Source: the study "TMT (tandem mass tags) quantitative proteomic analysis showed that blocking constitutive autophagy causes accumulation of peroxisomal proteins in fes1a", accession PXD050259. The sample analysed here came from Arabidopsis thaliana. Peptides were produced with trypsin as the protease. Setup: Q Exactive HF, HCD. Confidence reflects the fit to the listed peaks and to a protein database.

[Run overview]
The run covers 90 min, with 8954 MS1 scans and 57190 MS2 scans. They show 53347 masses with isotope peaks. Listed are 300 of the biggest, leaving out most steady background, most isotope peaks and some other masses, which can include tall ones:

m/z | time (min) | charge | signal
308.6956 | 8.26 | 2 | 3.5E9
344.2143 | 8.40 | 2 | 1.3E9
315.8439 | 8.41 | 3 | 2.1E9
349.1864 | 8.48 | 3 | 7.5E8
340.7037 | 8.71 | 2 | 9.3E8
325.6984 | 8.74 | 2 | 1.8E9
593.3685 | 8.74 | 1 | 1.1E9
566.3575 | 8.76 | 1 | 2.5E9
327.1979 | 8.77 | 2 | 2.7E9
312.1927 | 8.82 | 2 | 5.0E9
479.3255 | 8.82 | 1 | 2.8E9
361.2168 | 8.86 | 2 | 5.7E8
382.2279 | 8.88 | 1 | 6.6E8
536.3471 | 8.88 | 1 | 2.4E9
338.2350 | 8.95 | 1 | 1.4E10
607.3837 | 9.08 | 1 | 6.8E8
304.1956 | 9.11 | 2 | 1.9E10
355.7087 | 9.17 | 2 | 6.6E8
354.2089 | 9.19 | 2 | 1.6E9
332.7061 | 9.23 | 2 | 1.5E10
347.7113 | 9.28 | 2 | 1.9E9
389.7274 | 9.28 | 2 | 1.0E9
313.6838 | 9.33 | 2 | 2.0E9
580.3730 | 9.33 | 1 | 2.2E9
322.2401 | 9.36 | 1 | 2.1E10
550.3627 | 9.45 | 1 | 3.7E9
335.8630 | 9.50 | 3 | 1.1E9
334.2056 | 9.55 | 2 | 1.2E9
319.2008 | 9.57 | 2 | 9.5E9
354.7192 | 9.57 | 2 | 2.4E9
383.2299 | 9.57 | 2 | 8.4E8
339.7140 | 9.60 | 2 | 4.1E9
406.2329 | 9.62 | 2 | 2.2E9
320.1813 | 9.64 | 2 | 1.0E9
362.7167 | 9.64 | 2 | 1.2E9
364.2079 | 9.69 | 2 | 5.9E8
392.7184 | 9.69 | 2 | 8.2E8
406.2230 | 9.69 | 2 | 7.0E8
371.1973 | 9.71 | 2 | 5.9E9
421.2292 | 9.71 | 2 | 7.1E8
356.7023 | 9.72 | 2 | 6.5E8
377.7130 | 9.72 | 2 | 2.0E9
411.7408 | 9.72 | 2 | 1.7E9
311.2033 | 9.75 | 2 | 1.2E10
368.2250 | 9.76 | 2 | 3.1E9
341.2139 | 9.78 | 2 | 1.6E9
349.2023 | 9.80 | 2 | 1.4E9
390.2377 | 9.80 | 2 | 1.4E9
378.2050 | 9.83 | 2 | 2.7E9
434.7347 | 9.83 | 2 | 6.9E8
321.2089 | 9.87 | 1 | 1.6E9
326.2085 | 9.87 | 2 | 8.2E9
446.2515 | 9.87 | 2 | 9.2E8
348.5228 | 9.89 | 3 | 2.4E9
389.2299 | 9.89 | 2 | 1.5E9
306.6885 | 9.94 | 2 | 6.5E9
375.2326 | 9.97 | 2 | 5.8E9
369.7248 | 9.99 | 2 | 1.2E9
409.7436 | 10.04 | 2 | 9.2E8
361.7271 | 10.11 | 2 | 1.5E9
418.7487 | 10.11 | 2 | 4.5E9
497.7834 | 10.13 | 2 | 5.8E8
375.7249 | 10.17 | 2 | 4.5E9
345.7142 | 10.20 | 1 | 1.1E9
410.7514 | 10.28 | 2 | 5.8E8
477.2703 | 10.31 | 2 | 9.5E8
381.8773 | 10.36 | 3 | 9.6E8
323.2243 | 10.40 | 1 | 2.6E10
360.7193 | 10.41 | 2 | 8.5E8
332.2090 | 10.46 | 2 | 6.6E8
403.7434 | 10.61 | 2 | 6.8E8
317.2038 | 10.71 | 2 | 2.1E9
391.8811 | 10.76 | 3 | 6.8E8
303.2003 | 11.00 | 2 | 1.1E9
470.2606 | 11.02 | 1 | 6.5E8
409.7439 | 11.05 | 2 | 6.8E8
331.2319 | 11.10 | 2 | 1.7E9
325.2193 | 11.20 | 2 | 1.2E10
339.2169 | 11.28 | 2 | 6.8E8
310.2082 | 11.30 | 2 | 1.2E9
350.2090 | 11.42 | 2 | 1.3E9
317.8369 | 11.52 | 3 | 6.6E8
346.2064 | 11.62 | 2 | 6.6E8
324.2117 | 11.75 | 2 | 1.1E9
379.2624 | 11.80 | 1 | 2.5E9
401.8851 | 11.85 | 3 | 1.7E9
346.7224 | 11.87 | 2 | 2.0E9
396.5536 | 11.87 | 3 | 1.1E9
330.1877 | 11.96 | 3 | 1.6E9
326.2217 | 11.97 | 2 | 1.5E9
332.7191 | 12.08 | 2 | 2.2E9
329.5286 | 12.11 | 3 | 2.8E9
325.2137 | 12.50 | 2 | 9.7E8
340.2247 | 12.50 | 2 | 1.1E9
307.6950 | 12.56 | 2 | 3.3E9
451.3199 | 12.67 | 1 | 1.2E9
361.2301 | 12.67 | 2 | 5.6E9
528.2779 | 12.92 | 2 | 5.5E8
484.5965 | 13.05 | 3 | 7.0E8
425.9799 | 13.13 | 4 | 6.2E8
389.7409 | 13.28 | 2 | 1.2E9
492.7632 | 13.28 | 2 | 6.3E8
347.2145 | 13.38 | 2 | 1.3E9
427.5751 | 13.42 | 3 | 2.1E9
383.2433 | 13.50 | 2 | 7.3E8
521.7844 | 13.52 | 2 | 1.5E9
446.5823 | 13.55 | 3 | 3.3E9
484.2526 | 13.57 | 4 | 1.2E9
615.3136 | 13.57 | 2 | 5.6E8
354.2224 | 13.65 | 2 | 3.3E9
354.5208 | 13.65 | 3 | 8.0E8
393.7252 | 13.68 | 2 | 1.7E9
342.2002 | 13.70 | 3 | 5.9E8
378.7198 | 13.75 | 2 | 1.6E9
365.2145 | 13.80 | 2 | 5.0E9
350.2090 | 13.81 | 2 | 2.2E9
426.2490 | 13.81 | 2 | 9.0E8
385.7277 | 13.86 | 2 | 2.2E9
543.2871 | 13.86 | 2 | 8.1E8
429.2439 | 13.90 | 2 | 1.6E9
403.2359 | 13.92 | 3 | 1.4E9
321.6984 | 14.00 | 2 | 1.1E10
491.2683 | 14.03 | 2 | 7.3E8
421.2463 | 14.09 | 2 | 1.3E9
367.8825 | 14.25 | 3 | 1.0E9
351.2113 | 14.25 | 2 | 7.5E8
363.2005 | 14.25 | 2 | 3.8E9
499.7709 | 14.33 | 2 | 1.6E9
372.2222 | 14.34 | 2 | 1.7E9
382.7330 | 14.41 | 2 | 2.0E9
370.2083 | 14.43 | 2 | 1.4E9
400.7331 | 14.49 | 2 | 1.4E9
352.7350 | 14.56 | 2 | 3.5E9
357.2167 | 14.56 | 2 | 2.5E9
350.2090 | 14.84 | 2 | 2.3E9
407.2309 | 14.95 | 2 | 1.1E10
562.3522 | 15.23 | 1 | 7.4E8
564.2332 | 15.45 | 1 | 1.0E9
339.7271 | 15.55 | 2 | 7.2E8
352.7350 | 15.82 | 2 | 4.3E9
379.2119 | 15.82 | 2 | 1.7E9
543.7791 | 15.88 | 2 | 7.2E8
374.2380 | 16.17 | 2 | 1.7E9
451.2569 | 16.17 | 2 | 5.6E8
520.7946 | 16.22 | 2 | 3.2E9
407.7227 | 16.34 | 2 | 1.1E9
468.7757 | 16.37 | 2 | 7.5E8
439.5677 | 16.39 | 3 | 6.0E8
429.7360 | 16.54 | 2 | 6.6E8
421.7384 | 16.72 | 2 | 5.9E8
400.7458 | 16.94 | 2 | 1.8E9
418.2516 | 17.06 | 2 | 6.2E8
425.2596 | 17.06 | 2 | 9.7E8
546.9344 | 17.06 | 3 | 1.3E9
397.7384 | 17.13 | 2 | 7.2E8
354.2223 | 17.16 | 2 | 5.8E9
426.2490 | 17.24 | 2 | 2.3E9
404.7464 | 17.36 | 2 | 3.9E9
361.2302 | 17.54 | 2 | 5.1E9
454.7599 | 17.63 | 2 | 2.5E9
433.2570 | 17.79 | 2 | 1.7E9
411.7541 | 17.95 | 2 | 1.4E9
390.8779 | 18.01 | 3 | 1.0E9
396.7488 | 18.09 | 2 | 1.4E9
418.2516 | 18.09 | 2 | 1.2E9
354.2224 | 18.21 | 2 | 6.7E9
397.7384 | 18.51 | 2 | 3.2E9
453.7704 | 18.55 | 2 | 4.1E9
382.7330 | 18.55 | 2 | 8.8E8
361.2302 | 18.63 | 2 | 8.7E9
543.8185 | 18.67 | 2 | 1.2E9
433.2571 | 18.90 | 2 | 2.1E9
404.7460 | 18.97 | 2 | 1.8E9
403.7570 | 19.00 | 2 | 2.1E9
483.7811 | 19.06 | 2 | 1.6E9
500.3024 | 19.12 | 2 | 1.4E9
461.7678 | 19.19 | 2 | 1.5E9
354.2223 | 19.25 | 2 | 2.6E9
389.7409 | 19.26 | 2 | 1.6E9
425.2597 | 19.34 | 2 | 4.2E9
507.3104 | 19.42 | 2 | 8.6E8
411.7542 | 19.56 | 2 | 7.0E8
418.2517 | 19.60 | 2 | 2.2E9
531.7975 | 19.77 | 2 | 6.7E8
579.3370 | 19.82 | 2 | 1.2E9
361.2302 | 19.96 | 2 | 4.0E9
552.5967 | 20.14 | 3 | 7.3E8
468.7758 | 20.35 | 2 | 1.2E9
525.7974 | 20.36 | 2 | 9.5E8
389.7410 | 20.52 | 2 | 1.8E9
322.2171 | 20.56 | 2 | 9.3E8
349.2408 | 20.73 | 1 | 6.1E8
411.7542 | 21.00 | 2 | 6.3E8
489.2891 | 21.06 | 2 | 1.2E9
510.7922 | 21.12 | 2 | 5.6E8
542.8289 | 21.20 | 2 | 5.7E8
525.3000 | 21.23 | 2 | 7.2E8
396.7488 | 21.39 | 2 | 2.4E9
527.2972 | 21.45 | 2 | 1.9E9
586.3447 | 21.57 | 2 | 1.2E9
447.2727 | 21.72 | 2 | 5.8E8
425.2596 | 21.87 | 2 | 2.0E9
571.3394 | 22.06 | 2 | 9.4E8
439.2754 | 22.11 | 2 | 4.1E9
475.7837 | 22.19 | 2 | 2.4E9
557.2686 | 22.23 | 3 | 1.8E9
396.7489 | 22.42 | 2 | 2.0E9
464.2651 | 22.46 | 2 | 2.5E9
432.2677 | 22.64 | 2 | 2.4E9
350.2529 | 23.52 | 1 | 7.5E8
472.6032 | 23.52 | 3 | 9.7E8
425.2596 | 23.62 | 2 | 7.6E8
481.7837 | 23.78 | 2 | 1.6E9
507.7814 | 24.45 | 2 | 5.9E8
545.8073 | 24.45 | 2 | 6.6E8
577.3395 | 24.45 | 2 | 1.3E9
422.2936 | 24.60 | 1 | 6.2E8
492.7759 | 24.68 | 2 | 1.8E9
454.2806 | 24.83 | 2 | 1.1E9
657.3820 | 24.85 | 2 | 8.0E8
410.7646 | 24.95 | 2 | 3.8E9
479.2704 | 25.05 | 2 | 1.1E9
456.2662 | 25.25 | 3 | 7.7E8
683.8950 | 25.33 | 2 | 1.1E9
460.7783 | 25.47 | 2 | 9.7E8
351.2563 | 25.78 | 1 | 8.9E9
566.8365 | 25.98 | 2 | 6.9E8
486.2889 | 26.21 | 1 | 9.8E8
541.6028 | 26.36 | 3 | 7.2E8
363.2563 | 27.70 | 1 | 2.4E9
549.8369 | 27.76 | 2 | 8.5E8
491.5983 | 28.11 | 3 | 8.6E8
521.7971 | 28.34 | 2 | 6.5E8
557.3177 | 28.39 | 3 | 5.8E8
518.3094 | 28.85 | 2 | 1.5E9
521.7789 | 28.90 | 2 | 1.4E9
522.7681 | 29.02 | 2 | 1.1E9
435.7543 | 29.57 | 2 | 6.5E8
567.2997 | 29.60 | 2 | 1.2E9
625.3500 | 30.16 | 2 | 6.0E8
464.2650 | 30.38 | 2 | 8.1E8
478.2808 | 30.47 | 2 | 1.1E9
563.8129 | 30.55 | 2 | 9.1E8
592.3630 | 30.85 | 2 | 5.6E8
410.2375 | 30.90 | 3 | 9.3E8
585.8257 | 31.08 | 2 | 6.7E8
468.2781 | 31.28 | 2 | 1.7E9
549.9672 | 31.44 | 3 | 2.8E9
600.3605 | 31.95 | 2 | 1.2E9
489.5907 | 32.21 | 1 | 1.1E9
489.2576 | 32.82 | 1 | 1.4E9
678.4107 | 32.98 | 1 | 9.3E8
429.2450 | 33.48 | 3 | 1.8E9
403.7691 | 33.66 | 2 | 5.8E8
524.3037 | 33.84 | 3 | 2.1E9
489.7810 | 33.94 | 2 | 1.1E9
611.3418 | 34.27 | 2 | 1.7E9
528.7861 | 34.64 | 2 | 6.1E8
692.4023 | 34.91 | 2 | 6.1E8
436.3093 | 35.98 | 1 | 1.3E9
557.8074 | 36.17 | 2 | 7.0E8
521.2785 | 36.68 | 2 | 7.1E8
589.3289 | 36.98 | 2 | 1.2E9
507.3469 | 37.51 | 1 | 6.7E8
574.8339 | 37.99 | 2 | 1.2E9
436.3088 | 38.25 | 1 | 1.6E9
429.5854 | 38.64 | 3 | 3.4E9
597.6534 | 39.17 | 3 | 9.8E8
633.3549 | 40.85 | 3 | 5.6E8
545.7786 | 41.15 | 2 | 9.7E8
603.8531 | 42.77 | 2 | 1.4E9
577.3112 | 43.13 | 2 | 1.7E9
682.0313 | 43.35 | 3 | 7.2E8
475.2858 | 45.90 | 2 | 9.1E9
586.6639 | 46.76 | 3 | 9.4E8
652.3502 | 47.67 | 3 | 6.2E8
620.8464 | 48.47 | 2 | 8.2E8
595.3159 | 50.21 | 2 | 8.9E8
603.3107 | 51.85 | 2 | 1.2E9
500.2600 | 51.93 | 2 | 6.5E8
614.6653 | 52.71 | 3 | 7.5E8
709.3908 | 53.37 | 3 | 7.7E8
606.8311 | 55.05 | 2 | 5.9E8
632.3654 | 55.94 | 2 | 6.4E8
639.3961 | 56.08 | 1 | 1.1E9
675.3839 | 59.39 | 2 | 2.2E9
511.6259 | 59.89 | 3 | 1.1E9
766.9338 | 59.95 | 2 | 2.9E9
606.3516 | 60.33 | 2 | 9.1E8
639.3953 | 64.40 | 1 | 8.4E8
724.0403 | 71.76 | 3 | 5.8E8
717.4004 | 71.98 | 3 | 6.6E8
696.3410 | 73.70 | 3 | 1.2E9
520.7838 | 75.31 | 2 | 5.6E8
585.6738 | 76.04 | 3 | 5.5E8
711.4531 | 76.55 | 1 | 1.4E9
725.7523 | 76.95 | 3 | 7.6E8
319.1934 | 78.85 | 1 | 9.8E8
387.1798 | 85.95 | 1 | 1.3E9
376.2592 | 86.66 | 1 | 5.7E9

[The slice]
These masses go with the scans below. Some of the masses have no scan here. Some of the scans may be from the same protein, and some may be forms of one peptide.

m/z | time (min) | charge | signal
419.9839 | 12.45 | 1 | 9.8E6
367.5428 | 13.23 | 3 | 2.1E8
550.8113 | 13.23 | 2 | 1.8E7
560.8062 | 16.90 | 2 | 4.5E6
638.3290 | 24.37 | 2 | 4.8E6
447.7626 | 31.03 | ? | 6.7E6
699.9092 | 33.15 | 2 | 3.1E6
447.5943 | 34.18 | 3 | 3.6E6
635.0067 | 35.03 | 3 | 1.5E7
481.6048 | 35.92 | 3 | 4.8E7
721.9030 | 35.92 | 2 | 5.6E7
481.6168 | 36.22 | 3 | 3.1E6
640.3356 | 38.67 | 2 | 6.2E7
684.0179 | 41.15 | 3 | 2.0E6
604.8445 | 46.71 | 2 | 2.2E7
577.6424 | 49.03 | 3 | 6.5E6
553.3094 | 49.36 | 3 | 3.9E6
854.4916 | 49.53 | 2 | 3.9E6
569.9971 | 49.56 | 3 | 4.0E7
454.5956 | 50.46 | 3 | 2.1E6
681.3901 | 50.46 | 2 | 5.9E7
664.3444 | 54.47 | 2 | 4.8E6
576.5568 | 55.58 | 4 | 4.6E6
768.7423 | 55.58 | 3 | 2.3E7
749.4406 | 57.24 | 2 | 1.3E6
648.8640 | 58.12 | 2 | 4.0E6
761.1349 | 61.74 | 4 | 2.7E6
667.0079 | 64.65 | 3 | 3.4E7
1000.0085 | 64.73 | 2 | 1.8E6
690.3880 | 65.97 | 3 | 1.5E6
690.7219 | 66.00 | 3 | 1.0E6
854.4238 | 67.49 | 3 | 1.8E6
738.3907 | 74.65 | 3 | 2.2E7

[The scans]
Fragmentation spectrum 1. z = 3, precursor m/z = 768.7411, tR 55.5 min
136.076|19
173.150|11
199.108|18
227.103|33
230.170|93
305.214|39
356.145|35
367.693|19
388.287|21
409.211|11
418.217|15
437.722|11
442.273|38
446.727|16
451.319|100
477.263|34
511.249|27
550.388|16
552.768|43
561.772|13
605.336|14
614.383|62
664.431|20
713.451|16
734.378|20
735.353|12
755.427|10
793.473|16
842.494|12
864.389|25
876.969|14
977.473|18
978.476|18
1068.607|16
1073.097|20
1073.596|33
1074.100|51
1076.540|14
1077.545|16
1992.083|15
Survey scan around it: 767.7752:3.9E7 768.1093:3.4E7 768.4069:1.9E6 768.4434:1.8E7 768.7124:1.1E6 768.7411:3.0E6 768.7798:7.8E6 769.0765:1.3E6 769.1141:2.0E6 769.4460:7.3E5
Proposed peptide: [TMTpro]-HYETGETLPEEVYK[TMTpro] picked at isotope +1
Estimated confidence: 0.99
Also possible: -
Interpreted peaks: 136.076 is imm. Y, 199.108 is int. PE-CO, 227.103 is int. PE, 305.214 is tag ion, 356.145 is int. PEE, 367.693 is b3^2, 409.211 is b4-H2O^2, 418.217 is b4^2, 437.722 is b5-H2O^2, 442.273 is b1, 446.727 is b5^2, 451.319 is y1, 477.263 is y5-H2O^2, 511.249 is b6^2, 552.768 is b7-H2O^2, 561.772 is b7^2, 605.336 is b2, 614.383 is y2, 713.451 is y3, 734.378 is b3, 842.494 is y4

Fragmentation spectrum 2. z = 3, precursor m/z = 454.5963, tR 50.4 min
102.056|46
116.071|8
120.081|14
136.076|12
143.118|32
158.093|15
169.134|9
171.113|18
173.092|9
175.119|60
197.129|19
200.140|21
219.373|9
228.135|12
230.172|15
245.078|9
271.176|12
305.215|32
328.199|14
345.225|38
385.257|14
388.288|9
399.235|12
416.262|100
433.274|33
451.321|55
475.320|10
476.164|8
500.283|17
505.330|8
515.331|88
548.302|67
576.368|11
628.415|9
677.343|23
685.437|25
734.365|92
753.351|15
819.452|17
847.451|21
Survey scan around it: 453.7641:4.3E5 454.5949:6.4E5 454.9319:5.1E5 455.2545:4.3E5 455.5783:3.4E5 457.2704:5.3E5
Proposed peptide: [TMTpro]-QDEGLVAGIR
Estimated confidence: 0.99
Also possible: -
Interpreted peaks: 102.056 is imm. E, 143.118 is int. GL-CO, 158.093 is y1-NH3, 171.113 is int. GL, 175.119 is y1, 228.135 is int. VAG, 245.078 is int. DE, 271.176 is y2-NH3, 305.215 is tag ion, 328.199 is y3-NH3, 345.225 is y3, 399.235 is y4-NH3, 416.262 is y4, 433.274 is b1, 515.331 is y5, 548.302 is b2, 628.415 is y6, 677.343 is b3, 685.437 is y7, 734.365 is b4, 819.452 is a5, 847.451 is b5

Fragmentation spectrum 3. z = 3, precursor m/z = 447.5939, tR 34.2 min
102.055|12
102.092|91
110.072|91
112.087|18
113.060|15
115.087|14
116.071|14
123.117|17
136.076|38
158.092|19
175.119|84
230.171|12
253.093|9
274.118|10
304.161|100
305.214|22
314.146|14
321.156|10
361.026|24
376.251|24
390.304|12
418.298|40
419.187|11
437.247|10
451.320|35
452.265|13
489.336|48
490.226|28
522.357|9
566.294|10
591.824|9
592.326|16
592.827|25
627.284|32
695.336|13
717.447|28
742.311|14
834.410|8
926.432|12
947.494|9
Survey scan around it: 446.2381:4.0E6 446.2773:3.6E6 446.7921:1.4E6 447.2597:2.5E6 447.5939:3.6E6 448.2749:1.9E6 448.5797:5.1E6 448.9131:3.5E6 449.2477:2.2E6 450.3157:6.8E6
Proposed peptide: [TMTpro]-ALREEVYR picked at isotope +1
Estimated confidence: 0.99
Also possible: -
Interpreted peaks: 102.055 is imm. E, 112.087 is imm. R-NH3, 136.076 is imm. Y, 158.092 is y1-NH3, 175.119 is y1, 305.214 is tag ion, 321.156 is y2-NH3, 376.251 is b1, 437.247 is y3, 452.265 is b5^2, 489.336 is b2, 566.294 is y4, 695.336 is y5, 834.410 is y6-NH3, 947.494 is y7-NH3

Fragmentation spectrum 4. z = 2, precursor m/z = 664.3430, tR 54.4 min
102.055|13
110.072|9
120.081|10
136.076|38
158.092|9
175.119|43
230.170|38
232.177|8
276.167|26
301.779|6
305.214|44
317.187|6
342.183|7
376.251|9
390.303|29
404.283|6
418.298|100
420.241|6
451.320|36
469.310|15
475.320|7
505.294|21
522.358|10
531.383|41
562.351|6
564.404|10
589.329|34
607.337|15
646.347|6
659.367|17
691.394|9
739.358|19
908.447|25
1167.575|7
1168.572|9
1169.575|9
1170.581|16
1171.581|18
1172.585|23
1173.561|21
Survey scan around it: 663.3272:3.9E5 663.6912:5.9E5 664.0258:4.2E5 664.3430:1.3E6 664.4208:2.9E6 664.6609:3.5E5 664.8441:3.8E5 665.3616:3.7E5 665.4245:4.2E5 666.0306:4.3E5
Proposed peptide: [TMTpro]-DGFDLAETR
Estimated confidence: 0.98
Also possible: -
Interpreted peaks: 102.055 is imm. E, 120.081 is imm. F, 158.092 is y1-NH3, 175.119 is y1, 276.167 is y2, 305.214 is tag ion, 420.241 is b1, 589.329 is y5, 739.358 is b4, 908.447 is y8

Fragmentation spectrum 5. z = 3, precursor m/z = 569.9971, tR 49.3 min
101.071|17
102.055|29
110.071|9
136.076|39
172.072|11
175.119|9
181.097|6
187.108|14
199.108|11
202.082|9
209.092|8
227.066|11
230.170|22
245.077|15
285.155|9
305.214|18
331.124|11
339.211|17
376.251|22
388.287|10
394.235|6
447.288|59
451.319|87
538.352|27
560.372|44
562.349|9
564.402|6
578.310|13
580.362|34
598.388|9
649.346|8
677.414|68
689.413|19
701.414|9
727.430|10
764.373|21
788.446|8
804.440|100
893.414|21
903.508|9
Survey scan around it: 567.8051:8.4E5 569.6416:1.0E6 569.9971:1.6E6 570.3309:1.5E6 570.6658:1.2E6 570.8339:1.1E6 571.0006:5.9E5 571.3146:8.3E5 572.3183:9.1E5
Proposed peptide: [TMTpro]-AAIEDVQPEK[TMTpro]
Estimated confidence: 0.99
Also possible: -
Interpreted peaks: 101.071 is imm. Q, 102.055 is imm. E, 227.066 is int. ED-H2O, 245.077 is int. ED, 305.214 is tag ion, 339.211 is y3^2, 376.251 is b1, 394.235 is y4-H2O^2, 447.288 is b2, 451.319 is y1, 560.372 is b3, 562.349 is y2-H2O, 580.362 is y2, 677.414 is y3, 689.413 is b4, 788.446 is y4-NH3, 804.440 is b5, 903.508 is b6
Further peaks fit a co-eluting peptide: [TMTpro]-TGDADELYSK[TMTpro], 3+, precursor 569.64. Ions: 538.352 is y2, 578.310 is b3, 649.346 is b4, 701.414 is y3, 764.373 is b5, 893.414 is b6

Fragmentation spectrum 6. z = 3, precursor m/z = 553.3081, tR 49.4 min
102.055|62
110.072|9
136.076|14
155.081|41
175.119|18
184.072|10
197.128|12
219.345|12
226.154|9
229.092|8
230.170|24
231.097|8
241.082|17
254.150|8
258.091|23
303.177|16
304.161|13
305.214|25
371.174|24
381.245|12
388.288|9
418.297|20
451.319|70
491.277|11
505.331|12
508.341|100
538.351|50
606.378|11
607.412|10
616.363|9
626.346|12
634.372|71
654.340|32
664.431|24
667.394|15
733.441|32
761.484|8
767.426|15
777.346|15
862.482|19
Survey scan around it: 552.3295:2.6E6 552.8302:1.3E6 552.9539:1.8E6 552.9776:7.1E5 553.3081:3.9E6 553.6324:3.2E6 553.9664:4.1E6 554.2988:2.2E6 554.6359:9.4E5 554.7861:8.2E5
Proposed peptide: [TMTpro]-ISEVEEESK[TMTpro]
Estimated confidence: 0.99
Also possible: -
Interpreted peaks: 102.055 is imm. E, 305.214 is tag ion, 418.297 is b1, 451.319 is y1, 505.331 is b2, 538.351 is y2, 606.378 is a3, 616.363 is b3-H2O, 634.372 is b3, 667.394 is y3, 733.441 is b4, 862.482 is b5

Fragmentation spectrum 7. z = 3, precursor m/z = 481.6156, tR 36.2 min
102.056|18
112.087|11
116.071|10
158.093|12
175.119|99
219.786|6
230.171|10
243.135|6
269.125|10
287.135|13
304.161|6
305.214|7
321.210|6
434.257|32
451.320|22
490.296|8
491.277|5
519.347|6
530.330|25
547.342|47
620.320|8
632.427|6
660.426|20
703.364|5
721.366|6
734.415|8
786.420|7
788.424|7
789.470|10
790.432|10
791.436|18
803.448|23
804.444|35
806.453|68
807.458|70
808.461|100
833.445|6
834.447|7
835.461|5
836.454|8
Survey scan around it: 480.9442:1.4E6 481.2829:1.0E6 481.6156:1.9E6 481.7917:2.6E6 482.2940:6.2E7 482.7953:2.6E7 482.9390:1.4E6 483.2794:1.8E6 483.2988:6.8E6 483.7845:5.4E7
Proposed peptide: [TMTpro]-EGETISAK[TMTpro]
Estimated confidence: 0.85
Also possible: other, probability 0.15
Interpreted peaks: 102.056 is imm. E, 305.214 is tag ion, 434.257 is b1, 451.320 is y1, 491.277 is b2, 620.320 is b3, 703.364 is b4-H2O, 721.366 is b4, 806.453 is a5, 807.458 is a5 iso1, 834.447 is b5

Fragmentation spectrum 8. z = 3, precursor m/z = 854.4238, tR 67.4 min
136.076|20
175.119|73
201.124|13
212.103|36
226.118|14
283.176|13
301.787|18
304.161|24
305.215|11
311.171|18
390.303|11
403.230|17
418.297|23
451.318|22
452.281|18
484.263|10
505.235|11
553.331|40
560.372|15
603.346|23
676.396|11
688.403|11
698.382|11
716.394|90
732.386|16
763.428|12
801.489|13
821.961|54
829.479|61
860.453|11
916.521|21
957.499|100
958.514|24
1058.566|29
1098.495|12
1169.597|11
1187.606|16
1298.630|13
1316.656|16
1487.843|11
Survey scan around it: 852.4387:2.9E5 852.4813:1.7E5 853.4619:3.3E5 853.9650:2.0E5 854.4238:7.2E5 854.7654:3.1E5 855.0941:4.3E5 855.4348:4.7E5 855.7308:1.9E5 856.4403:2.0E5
Proposed peptide: [TMTpro]-FTYISSNQEETPQETVIDR
Estimated confidence: 0.90
Also possible: -
Interpreted peaks: 136.076 is imm. Y, 175.119 is y1, 201.124 is int. IS, 226.118 is int. PQ, 305.215 is tag ion, 403.230 is y3, 452.281 is b1, 553.331 is b2, 603.346 is y5, 688.403 is a3, 698.382 is b3-H2O, 716.394 is b3, 732.386 is y6, 801.489 is a4, 829.479 is b4, 860.453 is y7, 916.521 is b5, 957.499 is y8, 1058.566 is y9, 1169.597 is y10-H2O, 1187.606 is y10, 1298.630 is y11-H2O, 1316.656 is y11

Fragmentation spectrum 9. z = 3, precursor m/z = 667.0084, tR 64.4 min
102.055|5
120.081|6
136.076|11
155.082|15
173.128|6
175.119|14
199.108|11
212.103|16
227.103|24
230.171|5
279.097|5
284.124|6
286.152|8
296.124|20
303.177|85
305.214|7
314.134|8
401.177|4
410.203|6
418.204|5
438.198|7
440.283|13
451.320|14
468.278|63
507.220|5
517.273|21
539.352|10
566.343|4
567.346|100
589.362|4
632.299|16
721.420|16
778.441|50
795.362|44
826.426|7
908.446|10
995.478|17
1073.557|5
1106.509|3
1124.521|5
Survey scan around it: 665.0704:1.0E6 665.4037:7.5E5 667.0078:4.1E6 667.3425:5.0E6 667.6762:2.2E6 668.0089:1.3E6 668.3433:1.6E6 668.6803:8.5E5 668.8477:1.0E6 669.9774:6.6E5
Proposed peptide: [TMTpro]-YVPGGPESIYDVDQR
Estimated confidence: 0.99
Also possible: -
Interpreted peaks: 102.055 is imm. E, 136.076 is imm. Y, 155.082 is int. PG, 175.119 is y1, 199.108 is int. PE-CO, 212.103 is int. PGG, 227.103 is int. PE, 279.097 is int. YD, 284.124 is int. GPE, 286.152 is y2-NH3, 296.124 is int. PES-H2O, 303.177 is y2, 305.214 is tag ion, 314.134 is int. PES, 401.177 is y3-NH3, 418.204 is y3, 438.198 is int. PGGPE, 440.283 is a1, 468.278 is b1, 517.273 is y4, 539.352 is a2, 567.346 is b2, 632.299 is y5, 721.420 is b4, 778.441 is b5, 795.362 is y6, 908.446 is y7, 995.478 is y8, 1073.557 is b8-H2O, 1106.509 is y9-H2O, 1124.521 is y9

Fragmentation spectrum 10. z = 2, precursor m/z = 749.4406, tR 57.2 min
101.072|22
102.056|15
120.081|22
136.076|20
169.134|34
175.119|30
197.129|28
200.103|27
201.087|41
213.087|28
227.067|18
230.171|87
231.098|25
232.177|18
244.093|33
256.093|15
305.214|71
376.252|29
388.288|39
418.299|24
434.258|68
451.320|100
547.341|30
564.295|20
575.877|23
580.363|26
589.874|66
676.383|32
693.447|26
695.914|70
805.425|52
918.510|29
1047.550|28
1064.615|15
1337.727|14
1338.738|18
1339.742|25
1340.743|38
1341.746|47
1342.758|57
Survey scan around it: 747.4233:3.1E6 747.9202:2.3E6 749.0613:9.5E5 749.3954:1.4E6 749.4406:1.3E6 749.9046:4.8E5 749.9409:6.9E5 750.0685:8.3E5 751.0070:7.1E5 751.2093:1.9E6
Proposed peptide: [TMTpro]-ELEELEK[TMTpro]
Estimated confidence: 0.65
Also possible: [TMTpro]-EIEELEK[TMTpro], probability 0.20
The I/L forms fit the peaks equally well.
Interpreted peaks under the best match: 102.056 is imm. E, 305.214 is tag ion, 434.258 is b1, 451.320 is y1, 547.341 is b2, 580.363 is y2, 676.383 is b3, 693.447 is y3, 805.425 is b4, 918.510 is b5, 1047.550 is b6, 1064.615 is y6

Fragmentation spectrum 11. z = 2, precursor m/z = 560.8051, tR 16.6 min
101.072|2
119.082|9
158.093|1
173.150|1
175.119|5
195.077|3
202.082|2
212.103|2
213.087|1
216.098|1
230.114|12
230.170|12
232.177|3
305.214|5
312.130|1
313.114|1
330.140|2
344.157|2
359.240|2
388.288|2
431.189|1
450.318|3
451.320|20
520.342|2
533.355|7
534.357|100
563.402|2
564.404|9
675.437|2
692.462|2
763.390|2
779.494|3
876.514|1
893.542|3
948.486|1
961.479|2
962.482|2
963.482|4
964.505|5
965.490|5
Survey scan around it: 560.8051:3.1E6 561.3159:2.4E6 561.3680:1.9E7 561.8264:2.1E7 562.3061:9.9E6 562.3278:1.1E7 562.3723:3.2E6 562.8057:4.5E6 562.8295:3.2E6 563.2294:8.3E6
Proposed peptide: [TMTpro]-ENNNLGR
Estimated confidence: 0.30
Also possible: other, probability 0.70
Interpreted peaks: 158.093 is y1-NH3, 175.119 is y1, 305.214 is tag ion

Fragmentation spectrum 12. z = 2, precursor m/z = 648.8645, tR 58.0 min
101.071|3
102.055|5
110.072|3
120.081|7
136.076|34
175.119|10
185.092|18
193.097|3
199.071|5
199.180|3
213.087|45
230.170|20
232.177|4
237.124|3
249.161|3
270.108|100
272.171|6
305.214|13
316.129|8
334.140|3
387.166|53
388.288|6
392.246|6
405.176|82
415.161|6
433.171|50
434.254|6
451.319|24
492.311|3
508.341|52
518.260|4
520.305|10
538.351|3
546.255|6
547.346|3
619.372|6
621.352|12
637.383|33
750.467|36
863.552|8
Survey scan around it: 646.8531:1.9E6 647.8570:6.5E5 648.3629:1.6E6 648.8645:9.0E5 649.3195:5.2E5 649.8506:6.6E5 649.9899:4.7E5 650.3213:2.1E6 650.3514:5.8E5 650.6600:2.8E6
Proposed peptide: unidentified

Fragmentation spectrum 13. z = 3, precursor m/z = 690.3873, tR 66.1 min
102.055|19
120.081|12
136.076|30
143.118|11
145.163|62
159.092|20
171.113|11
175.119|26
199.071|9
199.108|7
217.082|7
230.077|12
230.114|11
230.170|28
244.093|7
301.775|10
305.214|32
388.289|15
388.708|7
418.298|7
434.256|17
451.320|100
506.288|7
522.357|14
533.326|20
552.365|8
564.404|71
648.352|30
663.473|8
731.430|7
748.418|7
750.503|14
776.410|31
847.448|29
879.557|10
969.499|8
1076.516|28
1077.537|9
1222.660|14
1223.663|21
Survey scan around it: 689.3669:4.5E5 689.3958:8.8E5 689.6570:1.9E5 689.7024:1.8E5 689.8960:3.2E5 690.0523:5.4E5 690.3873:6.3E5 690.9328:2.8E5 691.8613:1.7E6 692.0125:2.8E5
Proposed peptide: [TMTpro]-EVDQAN[Deamidated]GGIESVIK[TMTpro] picked at isotope +1
Estimated confidence: 0.90
Also possible: -
Interpreted peaks: 102.055 is imm. E, 143.118 is int. GI-CO, 171.113 is int. GI, 199.071 is int. ES-H2O, 217.082 is int. ES, 230.077 is int. N[Deamidated]GG, 244.093 is int. DQ, 305.214 is tag ion, 434.256 is b1, 451.320 is y1, 533.326 is b2, 564.404 is y2, 648.352 is b3, 663.473 is y3, 748.418 is a4, 750.503 is y4, 776.410 is b4, 847.448 is b5, 1076.516 is b8

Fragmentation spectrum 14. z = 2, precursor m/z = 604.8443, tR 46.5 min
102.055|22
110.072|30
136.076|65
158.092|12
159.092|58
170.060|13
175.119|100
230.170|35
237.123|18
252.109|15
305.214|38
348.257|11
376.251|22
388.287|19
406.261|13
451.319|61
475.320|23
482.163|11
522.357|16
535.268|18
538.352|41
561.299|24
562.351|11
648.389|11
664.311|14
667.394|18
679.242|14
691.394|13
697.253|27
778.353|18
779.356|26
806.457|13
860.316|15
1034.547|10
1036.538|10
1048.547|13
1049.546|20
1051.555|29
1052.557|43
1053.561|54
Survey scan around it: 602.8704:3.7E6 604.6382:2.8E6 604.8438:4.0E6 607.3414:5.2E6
Proposed peptide: [TMTpro]-TLESAIDR
Estimated confidence: 0.95
Also possible: -
Interpreted peaks: 102.055 is imm. E, 158.092 is y1-NH3, 175.119 is y1, 305.214 is tag ion, 406.261 is b1, 561.299 is y5, 648.389 is b3, 806.457 is b5

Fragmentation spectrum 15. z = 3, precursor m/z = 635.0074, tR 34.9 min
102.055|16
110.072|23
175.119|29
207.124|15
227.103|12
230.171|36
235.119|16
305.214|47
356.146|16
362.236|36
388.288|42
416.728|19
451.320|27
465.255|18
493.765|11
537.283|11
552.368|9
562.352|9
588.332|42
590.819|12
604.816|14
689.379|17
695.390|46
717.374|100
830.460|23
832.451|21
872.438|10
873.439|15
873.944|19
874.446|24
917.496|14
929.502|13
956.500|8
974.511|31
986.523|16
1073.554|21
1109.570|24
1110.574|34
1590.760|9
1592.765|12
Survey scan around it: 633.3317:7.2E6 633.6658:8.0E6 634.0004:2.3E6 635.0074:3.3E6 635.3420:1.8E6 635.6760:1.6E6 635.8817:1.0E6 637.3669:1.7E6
Proposed peptide: [TMTpro]-GPEEISGPHK[TMTpro]ED
Estimated confidence: 0.99
Also possible: -
Interpreted peaks: 102.055 is imm. E, 110.072 is imm. H, 207.124 is int. PH-CO, 227.103 is int. PE, 235.119 is int. PH, 305.214 is tag ion, 356.146 is int. PEE, 362.236 is b1, 416.728 is y4^2, 465.255 is y5^2, 493.765 is y6^2, 537.283 is y7^2, 562.352 is int. K[TMTpro]E, 588.332 is b3, 604.816 is b9^2, 689.379 is a4, 695.390 is y3, 717.374 is b4, 830.460 is b5, 832.451 is y4, 917.496 is b6, 929.502 is y5, 956.500 is b7-H2O, 974.511 is b7, 986.523 is y6, 1073.554 is y7

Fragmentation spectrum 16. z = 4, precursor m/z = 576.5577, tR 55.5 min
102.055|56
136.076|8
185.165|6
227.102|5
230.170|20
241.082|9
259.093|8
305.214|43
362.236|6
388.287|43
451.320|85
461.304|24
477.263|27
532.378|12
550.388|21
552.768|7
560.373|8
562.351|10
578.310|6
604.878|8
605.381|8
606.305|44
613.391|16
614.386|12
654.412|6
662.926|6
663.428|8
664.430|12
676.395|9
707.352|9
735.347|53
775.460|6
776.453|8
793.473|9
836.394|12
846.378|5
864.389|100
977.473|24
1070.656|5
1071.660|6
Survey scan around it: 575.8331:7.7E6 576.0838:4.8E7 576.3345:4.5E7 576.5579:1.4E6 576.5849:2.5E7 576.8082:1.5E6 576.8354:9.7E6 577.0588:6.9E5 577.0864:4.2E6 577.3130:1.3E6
Proposed peptide: [TMTpro]-HYETGETLPEEVYK[TMTpro]
Estimated confidence: 0.60
Also possible: other, probability 0.40
Interpreted peaks: 102.055 is imm. E, 136.076 is imm. Y, 305.214 is tag ion, 451.320 is y1, 477.263 is y5-H2O^2, 552.768 is b7-H2O^2, 614.386 is y2
Further peaks fit a co-eluting peptide: [TMTpro]-GDEEELVK[TMTpro]ENVK[TMTpro], 4+, precursor 576.08. Ions: 550.388 is y2, 606.305 is b3, 664.430 is y3, 735.347 is b4, 793.473 is y4, 864.389 is b5, 977.473 is b6

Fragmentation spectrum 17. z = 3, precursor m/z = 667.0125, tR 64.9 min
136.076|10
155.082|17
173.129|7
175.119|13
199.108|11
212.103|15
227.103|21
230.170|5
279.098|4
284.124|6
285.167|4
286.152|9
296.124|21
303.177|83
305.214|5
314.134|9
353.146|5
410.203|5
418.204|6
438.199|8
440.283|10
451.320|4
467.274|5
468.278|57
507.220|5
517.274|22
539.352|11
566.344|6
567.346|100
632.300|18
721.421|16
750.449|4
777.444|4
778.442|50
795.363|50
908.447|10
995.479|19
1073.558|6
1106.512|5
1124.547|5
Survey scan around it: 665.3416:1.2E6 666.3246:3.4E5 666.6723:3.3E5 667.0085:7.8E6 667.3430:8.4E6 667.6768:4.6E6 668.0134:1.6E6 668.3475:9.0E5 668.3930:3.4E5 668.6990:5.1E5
Same precursor as scan 9. Shared peaks include that scan's y1, y2, y3, y4, y5, y6, y7 and y8.
Proposed peptide: [TMTpro]-YVPGGPESIYDVDQR
Estimated confidence: 0.90
Also possible: -
Interpreted peaks: 136.076 is imm. Y, 155.082 is int. PG, 175.119 is y1, 199.108 is int. PE-CO, 212.103 is int. PGG, 227.103 is int. PE, 279.098 is int. YD, 284.124 is int. GPE, 285.167 is y2-H2O, 286.152 is y2-NH3, 296.124 is int. PES-H2O, 303.177 is y2, 305.214 is tag ion, 314.134 is int. PES, 418.204 is y3, 438.199 is int. PGGPE, 440.283 is a1, 468.278 is b1, 517.274 is y4, 539.352 is a2, 567.346 is b2, 632.300 is y5, 721.421 is b4, 750.449 is a5, 778.442 is b5, 795.363 is y6, 908.447 is y7, 995.479 is y8, 1073.558 is b8-H2O, 1106.512 is y9-H2O

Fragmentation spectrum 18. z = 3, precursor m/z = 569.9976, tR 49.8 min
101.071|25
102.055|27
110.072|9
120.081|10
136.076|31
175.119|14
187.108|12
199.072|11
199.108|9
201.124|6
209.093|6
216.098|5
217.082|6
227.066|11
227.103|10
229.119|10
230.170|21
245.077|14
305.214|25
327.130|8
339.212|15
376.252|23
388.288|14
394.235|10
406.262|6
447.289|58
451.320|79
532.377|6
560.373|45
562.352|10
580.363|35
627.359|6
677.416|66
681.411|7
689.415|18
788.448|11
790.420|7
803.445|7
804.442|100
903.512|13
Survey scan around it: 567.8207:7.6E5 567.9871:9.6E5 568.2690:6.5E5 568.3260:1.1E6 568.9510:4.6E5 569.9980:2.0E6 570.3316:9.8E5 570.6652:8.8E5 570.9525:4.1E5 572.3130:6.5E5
The same precursor as scan 5. Recurring here: scan 5's b3, b4, b5, b6, y1, y2, y3 and y3^2.
Proposed peptide: [TMTpro]-AAIEDVQPEK[TMTpro]
Estimated confidence: 0.99
Also possible: -
Interpreted peaks: 101.071 is imm. Q, 102.055 is imm. E, 199.108 is int. PE-CO, 209.093 is int. PE-H2O, 217.082 is int. ED-CO, 227.066 is int. ED-H2O, 227.103 is int. PE, 245.077 is int. ED, 305.214 is tag ion, 339.212 is y3^2, 376.252 is b1, 394.235 is y4-H2O^2, 447.289 is b2, 451.320 is y1, 532.377 is a3, 560.373 is b3, 562.352 is y2-H2O, 580.363 is y2, 677.416 is y3, 689.415 is b4, 788.448 is y4-NH3, 804.442 is b5, 903.512 is b6

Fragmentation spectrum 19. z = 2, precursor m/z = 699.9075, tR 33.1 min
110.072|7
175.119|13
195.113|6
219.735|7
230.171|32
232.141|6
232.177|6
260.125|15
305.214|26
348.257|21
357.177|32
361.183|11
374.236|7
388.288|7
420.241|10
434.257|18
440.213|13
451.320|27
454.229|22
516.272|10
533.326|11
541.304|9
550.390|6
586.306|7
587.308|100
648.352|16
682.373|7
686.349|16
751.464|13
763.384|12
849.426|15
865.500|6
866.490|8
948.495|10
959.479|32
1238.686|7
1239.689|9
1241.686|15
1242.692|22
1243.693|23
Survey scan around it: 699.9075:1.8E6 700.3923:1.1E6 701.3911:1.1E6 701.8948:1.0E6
Proposed peptide: [TMTpro]-EVDSNVK[TMTpro]
Estimated confidence: 0.98
Also possible: -
Interpreted peaks: 305.214 is tag ion, 434.257 is b1, 451.320 is y1, 533.326 is b2, 550.390 is y2, 648.352 is b3, 751.464 is y4, 849.426 is b5, 866.490 is y5, 948.495 is b6

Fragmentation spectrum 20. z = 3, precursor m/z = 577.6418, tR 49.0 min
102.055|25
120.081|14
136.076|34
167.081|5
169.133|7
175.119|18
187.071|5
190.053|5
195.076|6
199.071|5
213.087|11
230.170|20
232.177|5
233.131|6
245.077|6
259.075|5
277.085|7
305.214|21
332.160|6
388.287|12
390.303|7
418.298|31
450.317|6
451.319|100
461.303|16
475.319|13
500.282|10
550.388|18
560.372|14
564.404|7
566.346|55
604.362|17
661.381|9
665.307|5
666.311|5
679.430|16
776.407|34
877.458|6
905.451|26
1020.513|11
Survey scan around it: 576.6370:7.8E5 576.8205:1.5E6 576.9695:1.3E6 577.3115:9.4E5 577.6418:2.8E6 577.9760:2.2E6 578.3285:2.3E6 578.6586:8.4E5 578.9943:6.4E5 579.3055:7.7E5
Proposed peptide: [TMTpro]-IGEGDEM[Oxidation]IDK[TMTpro]
Estimated confidence: 0.99
Also possible: -
Interpreted peaks: 102.055 is imm. E, 187.071 is int. GE, 245.077 is int. DE, 259.075 is int. EM[Oxidation]-H2O, 277.085 is int. EM[Oxidation], 305.214 is tag ion, 390.303 is a1, 418.298 is b1, 451.319 is y1, 475.319 is b2, 566.346 is y2, 604.362 is b3, 661.381 is b4, 679.430 is y3, 776.407 is b5, 877.458 is a6, 905.451 is b6

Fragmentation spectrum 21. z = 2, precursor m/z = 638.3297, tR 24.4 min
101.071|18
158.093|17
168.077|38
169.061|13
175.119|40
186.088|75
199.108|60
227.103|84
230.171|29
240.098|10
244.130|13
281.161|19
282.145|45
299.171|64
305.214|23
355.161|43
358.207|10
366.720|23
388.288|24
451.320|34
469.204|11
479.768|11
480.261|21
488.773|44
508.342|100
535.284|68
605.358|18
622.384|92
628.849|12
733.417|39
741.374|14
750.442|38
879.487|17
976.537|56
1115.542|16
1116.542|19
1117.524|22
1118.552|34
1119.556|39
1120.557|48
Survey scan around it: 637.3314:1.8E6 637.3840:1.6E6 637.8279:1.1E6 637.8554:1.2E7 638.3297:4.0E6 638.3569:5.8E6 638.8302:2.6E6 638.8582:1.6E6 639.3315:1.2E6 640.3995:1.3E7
Proposed peptide: [TMTpro]-YSADSSSVR
Estimated confidence: 0.90
Also possible: -
Interpreted peaks: 158.093 is y1-NH3, 175.119 is y1, 305.214 is tag ion, 535.284 is y5, 741.374 is b4

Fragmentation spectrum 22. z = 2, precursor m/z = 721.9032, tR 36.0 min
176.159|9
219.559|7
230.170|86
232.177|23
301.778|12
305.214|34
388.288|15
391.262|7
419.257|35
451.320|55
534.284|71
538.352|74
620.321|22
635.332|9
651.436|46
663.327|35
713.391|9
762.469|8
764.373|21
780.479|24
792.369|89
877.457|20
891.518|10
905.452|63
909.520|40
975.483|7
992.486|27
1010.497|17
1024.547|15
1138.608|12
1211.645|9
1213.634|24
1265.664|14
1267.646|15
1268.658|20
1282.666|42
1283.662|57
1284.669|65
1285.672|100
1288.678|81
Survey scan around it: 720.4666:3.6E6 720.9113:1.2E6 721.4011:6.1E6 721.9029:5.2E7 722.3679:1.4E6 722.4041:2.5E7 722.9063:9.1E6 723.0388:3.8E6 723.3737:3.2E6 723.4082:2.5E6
Proposed peptide: [TMTpro]-NDEELSK[TMTpro]
Estimated confidence: 0.99
Also possible: -
Interpreted peaks: 305.214 is tag ion, 391.262 is a1, 419.257 is b1, 451.320 is y1, 534.284 is b2, 538.352 is y2, 635.332 is a3, 651.436 is y3, 663.327 is b3, 713.391 is precursor-NH3^2, 762.469 is y4-H2O, 764.373 is a4, 780.479 is y4, 792.369 is b4, 877.457 is a5, 891.518 is y5-H2O, 905.452 is b5, 909.520 is y5, 992.486 is b6, 1024.547 is y6

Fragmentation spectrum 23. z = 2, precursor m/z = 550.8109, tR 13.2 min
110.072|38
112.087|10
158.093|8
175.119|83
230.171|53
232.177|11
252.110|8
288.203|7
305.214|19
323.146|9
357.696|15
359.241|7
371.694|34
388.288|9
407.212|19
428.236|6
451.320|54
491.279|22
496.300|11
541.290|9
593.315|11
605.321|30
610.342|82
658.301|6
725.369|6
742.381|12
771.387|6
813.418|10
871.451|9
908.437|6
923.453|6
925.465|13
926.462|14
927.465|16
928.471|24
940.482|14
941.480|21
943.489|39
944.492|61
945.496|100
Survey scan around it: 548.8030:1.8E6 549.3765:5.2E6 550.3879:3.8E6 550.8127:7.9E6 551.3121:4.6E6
Proposed peptide: [TMTpro]-ADNHAIR
Estimated confidence: 0.99
Also possible: -
Interpreted peaks: 110.072 is imm. H, 112.087 is imm. R-NH3, 158.093 is y1-NH3, 175.119 is y1, 252.110 is int. NH, 288.203 is y2, 305.214 is tag ion, 323.146 is int. NHA, 359.241 is y3, 371.694 is b4^2, 407.212 is b5^2, 491.279 is b2, 496.300 is y4, 593.315 is y5-NH3, 605.321 is b3, 610.342 is y5, 725.369 is y6, 742.381 is b4, 813.418 is b5

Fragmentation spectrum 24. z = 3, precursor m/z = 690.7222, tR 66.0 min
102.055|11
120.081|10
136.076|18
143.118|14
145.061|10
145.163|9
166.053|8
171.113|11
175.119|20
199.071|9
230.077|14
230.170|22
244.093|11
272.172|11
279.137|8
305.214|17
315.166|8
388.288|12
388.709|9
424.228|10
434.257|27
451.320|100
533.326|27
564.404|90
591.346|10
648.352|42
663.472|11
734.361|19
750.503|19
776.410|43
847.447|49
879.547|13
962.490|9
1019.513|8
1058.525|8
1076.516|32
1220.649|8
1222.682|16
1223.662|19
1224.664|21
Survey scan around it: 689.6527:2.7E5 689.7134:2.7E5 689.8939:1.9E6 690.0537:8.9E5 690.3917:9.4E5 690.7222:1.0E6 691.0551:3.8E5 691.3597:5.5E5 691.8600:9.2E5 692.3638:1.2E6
Proposed peptide: [TMTpro]-EVDQAN[Deamidated]GGIESVIK[TMTpro] picked at isotope +2
Estimated confidence: 0.90
Also possible: -
Interpreted peaks: 102.055 is imm. E, 143.118 is int. GI-CO, 171.113 is int. GI, 230.077 is int. N[Deamidated]GG, 244.093 is int. DQ, 305.214 is tag ion, 434.257 is b1, 451.320 is y1, 533.326 is b2, 564.404 is y2, 648.352 is b3, 663.472 is y3, 750.503 is y4, 776.410 is b4, 847.447 is b5, 879.547 is y5, 1076.516 is b8

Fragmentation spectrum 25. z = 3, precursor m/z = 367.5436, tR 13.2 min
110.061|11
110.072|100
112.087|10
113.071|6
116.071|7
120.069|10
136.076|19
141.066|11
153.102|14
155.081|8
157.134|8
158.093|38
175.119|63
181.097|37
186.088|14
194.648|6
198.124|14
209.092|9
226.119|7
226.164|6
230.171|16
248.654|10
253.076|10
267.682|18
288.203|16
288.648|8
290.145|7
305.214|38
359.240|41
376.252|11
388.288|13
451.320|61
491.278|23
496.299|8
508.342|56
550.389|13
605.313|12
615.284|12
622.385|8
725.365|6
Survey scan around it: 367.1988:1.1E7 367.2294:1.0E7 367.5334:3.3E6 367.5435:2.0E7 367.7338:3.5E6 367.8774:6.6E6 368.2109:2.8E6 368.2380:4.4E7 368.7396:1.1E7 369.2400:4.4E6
The same neutral mass as scan 23, in a different charge state and at about the same time. The peaks in common include scan 23's b2, y1, y2, y3, y4 and y6.
Proposed peptide: [TMTpro]-ADNHAIR
Estimated confidence: 0.99
Also possible: -
Interpreted peaks: 110.072 is imm. H, 112.087 is imm. R-NH3, 158.093 is y1-NH3, 175.119 is y1, 248.654 is y4^2, 288.203 is y2, 305.214 is tag ion, 359.240 is y3, 376.252 is b1, 491.278 is b2, 496.299 is y4, 725.365 is y6

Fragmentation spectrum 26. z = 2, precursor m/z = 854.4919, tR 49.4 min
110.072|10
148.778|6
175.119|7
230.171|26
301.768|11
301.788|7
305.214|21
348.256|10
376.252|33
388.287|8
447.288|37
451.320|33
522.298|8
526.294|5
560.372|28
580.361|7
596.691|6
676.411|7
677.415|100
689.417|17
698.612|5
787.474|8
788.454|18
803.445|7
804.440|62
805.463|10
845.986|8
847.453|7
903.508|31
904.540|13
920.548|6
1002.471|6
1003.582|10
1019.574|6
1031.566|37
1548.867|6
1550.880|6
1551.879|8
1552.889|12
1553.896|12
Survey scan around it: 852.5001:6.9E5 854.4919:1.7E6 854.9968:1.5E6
The same neutral mass as scan 5, at another charge and at about the same time. Shared peaks include that scan's b2, b3, b4, b5, b6, y1, y2 and y3.
Proposed peptide: [TMTpro]-AAIEDVQPEK[TMTpro]
Estimated confidence: 0.99
Also possible: -
Interpreted peaks: 305.214 is tag ion, 348.256 is a1, 376.252 is b1, 447.288 is b2, 451.320 is y1, 560.372 is b3, 580.361 is y2, 677.415 is y3, 689.417 is b4, 804.440 is b5, 903.508 is b6, 904.540 is y5, 1019.574 is y6, 1031.566 is b7

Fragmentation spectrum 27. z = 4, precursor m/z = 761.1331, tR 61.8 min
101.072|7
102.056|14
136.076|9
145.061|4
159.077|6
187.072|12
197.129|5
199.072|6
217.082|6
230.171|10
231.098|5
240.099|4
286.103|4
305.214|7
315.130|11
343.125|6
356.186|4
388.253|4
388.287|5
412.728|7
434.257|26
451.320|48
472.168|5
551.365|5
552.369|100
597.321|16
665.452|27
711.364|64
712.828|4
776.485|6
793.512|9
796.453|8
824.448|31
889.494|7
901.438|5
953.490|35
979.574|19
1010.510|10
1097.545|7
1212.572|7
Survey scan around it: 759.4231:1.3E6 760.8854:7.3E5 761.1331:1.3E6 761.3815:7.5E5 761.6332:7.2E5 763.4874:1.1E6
Proposed peptide: [TMTpro]-EYNLEGSDTESTGSSSIGEQITK[TMTpro] picked at isotope +1
Estimated confidence: 0.99
Also possible: -
Interpreted peaks: 101.072 is imm. Q, 102.056 is imm. E, 136.076 is imm. Y, 145.061 is int. GS, 159.077 is int. TG, 187.072 is int. EG, 199.072 is int. DT-H2O, 217.082 is int. DT, 231.098 is int. TE, 305.214 is tag ion, 315.130 is int. GEQ, 388.253 is y4-H2O^2, 434.257 is b1, 451.320 is y1, 552.369 is y2, 597.321 is b2, 665.452 is y3, 711.364 is b3, 776.485 is y4-NH3, 793.512 is y4, 796.453 is a4, 824.448 is b4, 953.490 is b5, 979.574 is y6, 1010.510 is b6, 1097.545 is b7, 1212.572 is b8

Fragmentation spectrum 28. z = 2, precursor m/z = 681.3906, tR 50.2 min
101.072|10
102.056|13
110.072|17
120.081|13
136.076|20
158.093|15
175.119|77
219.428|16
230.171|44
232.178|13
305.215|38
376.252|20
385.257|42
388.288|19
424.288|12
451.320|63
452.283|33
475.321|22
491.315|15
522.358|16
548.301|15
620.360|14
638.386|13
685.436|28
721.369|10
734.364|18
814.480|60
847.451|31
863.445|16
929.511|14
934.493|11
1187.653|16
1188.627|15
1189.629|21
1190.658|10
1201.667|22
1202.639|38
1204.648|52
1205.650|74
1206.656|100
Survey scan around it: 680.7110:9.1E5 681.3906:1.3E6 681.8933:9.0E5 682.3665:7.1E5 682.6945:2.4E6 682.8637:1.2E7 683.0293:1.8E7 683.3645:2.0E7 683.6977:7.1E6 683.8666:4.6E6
The same neutral mass as scan 2, at another charge and at about the same time. Shared peaks include scan 2's b2, b4, b5, y1 and y7.
Proposed peptide: [TMTpro]-QDEGLVAGIR
Estimated confidence: 0.99
Also possible: -
Interpreted peaks: 101.072 is imm. Q, 102.056 is imm. E, 158.093 is y1-NH3, 175.119 is y1, 305.215 is tag ion, 548.301 is b2, 685.436 is y7, 734.364 is b4, 814.480 is y8, 847.451 is b5, 929.511 is y9, 1187.653 is b9

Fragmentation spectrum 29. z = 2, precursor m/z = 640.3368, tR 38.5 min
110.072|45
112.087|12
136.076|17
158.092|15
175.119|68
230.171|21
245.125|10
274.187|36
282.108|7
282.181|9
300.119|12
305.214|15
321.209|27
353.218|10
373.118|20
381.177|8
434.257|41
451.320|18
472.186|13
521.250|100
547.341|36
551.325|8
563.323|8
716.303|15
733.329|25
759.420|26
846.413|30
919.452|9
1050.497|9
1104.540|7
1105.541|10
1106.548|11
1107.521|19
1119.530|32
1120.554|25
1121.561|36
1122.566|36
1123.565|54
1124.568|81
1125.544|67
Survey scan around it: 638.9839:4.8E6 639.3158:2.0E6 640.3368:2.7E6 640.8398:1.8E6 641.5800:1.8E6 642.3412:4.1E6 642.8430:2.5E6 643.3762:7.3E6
Proposed peptide: [TMTpro]-EIPDC[Carbamidomethyl]VSR
Estimated confidence: 0.99
Also possible: -
Interpreted peaks: 112.087 is imm. R-NH3, 158.092 is y1-NH3, 175.119 is y1, 245.125 is y2-NH3, 305.214 is tag ion, 373.118 is int. PDC[Carbamidomethyl], 434.257 is b1, 472.186 is int. PDC[Carbamidomethyl]V, 521.250 is y4, 547.341 is b2, 716.303 is y6-NH3, 733.329 is y6, 759.420 is b4, 846.413 is y7, 919.452 is b5

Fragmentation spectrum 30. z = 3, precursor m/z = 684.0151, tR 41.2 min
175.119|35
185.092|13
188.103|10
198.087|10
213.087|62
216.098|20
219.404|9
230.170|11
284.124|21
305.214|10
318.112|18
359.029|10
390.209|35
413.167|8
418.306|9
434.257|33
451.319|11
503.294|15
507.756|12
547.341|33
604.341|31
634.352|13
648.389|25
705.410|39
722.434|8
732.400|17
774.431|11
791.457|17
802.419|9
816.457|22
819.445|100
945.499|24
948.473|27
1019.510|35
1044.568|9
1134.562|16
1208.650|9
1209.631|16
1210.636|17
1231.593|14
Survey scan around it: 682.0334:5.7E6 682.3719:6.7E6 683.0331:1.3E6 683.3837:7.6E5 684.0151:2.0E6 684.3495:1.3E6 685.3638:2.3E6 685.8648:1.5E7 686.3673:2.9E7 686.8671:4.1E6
Proposed peptide: [TMTpro]-ELTGNPDAESQTISQR
Estimated confidence: 0.99
Also possible: -
Interpreted peaks: 175.119 is y1, 185.092 is int. PD-CO, 188.103 is int. SQ-CO, 198.087 is int. SQ-H2O, 213.087 is int. PD, 216.098 is int. SQ, 284.124 is int. PDA, 305.214 is tag ion, 390.209 is y3, 413.167 is int. PDAE, 434.257 is b1, 503.294 is y4, 547.341 is b2, 604.341 is y5, 648.389 is b3, 705.410 is b4, 732.400 is y6, 791.457 is a5, 802.419 is b5-NH3, 819.445 is b5, 948.473 is y8, 1019.510 is y9

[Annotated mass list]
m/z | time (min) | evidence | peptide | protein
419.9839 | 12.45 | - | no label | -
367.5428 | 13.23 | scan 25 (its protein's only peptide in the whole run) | [TMTpro]-ADNHAIR | GC1 (rests on one peptide)
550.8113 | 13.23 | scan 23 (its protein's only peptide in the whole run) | [TMTpro]-ADNHAIR | GC1 (rests on one peptide)
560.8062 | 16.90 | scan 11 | [TMTpro]-ENNNLGR (only a guess) | F15G16.80, if the peptide is right
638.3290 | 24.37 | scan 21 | [TMTpro]-YSADSSSVR | F15G16.80
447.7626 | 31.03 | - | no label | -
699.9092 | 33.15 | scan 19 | [TMTpro]-EVDSNVK[TMTpro] | PNM1
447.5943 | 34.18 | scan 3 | [TMTpro]-ALREEVYR picked at isotope +1 | OOP (or a close relative)
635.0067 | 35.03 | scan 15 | [TMTpro]-GPEEISGPHK[TMTpro]ED | HACL
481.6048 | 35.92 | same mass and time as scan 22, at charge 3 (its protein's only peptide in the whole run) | [TMTpro]-NDEELSK[TMTpro] | At1g08880 (or a close relative) (rests on one peptide)
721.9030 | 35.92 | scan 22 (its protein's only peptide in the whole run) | [TMTpro]-NDEELSK[TMTpro] | At1g08880 (or a close relative) (rests on one peptide)
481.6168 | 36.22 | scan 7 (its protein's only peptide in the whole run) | [TMTpro]-EGETISAK[TMTpro] | RBSK (rests on one peptide)
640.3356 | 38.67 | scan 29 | [TMTpro]-EIPDC[Carbamidomethyl]VSR | HACL
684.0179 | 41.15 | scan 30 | [TMTpro]-ELTGNPDAESQTISQR | PNM1
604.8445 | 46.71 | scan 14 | [TMTpro]-TLESAIDR | PNM1
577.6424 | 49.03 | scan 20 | [TMTpro]-IGEGDEM[Oxidation]IDK[TMTpro] | PNM1
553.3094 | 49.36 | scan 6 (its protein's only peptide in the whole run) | [TMTpro]-ISEVEEESK[TMTpro] | rRNA methyltransferase 1, mitochondrial (Q8W497) (rests on one peptide)
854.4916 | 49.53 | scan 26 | [TMTpro]-AAIEDVQPEK[TMTpro] | OOP
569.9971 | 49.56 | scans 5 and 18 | [TMTpro]-AAIEDVQPEK[TMTpro] | OOP
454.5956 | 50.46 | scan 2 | [TMTpro]-QDEGLVAGIR | OOP
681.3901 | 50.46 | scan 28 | [TMTpro]-QDEGLVAGIR | OOP
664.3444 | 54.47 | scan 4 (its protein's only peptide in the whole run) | [TMTpro]-DGFDLAETR | hypothetical protein (A0A7G2FJ54) (rests on one peptide)
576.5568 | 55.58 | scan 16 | [TMTpro]-HYETGETLPEEVYK[TMTpro] (uncertain) | OOP, if the peptide is right
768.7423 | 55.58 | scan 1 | [TMTpro]-HYETGETLPEEVYK[TMTpro] picked at isotope +1 | OOP
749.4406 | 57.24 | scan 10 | [TMTpro]-ELEELEK[TMTpro] (I or L uncertain) | OOP (or a close relative)
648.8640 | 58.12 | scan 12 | no label | -
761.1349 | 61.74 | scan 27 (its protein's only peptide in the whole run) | [TMTpro]-EYNLEGSDTESTGSSSIGEQITK[TMTpro] picked at isotope +1 | MIC60 (rests on one peptide)
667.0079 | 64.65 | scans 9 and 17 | [TMTpro]-YVPGGPESIYDVDQR | OOP
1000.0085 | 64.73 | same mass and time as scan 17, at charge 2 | [TMTpro]-YVPGGPESIYDVDQR | OOP
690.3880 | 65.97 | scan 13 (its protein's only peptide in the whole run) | [TMTpro]-EVDQAN[Deamidated]GGIESVIK[TMTpro] picked at isotope +1 | MIC60 (rests on one peptide)
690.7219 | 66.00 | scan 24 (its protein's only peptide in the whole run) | [TMTpro]-EVDQAN[Deamidated]GGIESVIK[TMTpro] picked at isotope +2 | MIC60 (rests on one peptide)
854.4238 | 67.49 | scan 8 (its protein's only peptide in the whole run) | [TMTpro]-FTYISSNQEETPQETVIDR | MIC60 (rests on one peptide)
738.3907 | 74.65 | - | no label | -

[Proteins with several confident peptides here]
- Scans 1, 2, 3, 5, 9, 10, 17, 18, 26 and 28: 6 peptides of Organellar oligopeptidase A, chloroplastic/mitochondrial (OOP, Q94AM1). These scans cover residues 131-137, 178-187, 331-338, 584-593, 623-636 and 667-681 of its 791 residues. 2 of the peptides could also come from a close relative. Scan 16 may belong here too.
- Scans 8, 13, 24 and 27: 3 peptides of MICOS complex subunit MIC60, mitochondrial (MIC60, Q9ASV5). These scans cover residues 173-191, 280-302 and 576-589 of its 650 residues.
- Scans 14, 19, 20 and 30: 4 peptides of Small ribosomal subunit protein mL104 (rPPR9) (PNM1, Q9FME4). These scans cover residues 82-97, 177-184, 373-382 and 480-486 of its 521 residues.
- Scans 15 and 29: 2 peptides of 2-hydroxyacyl-CoA lyase (HACL, Q9LF46). These scans cover residues 144-151 and 494-505 of its 572 residues.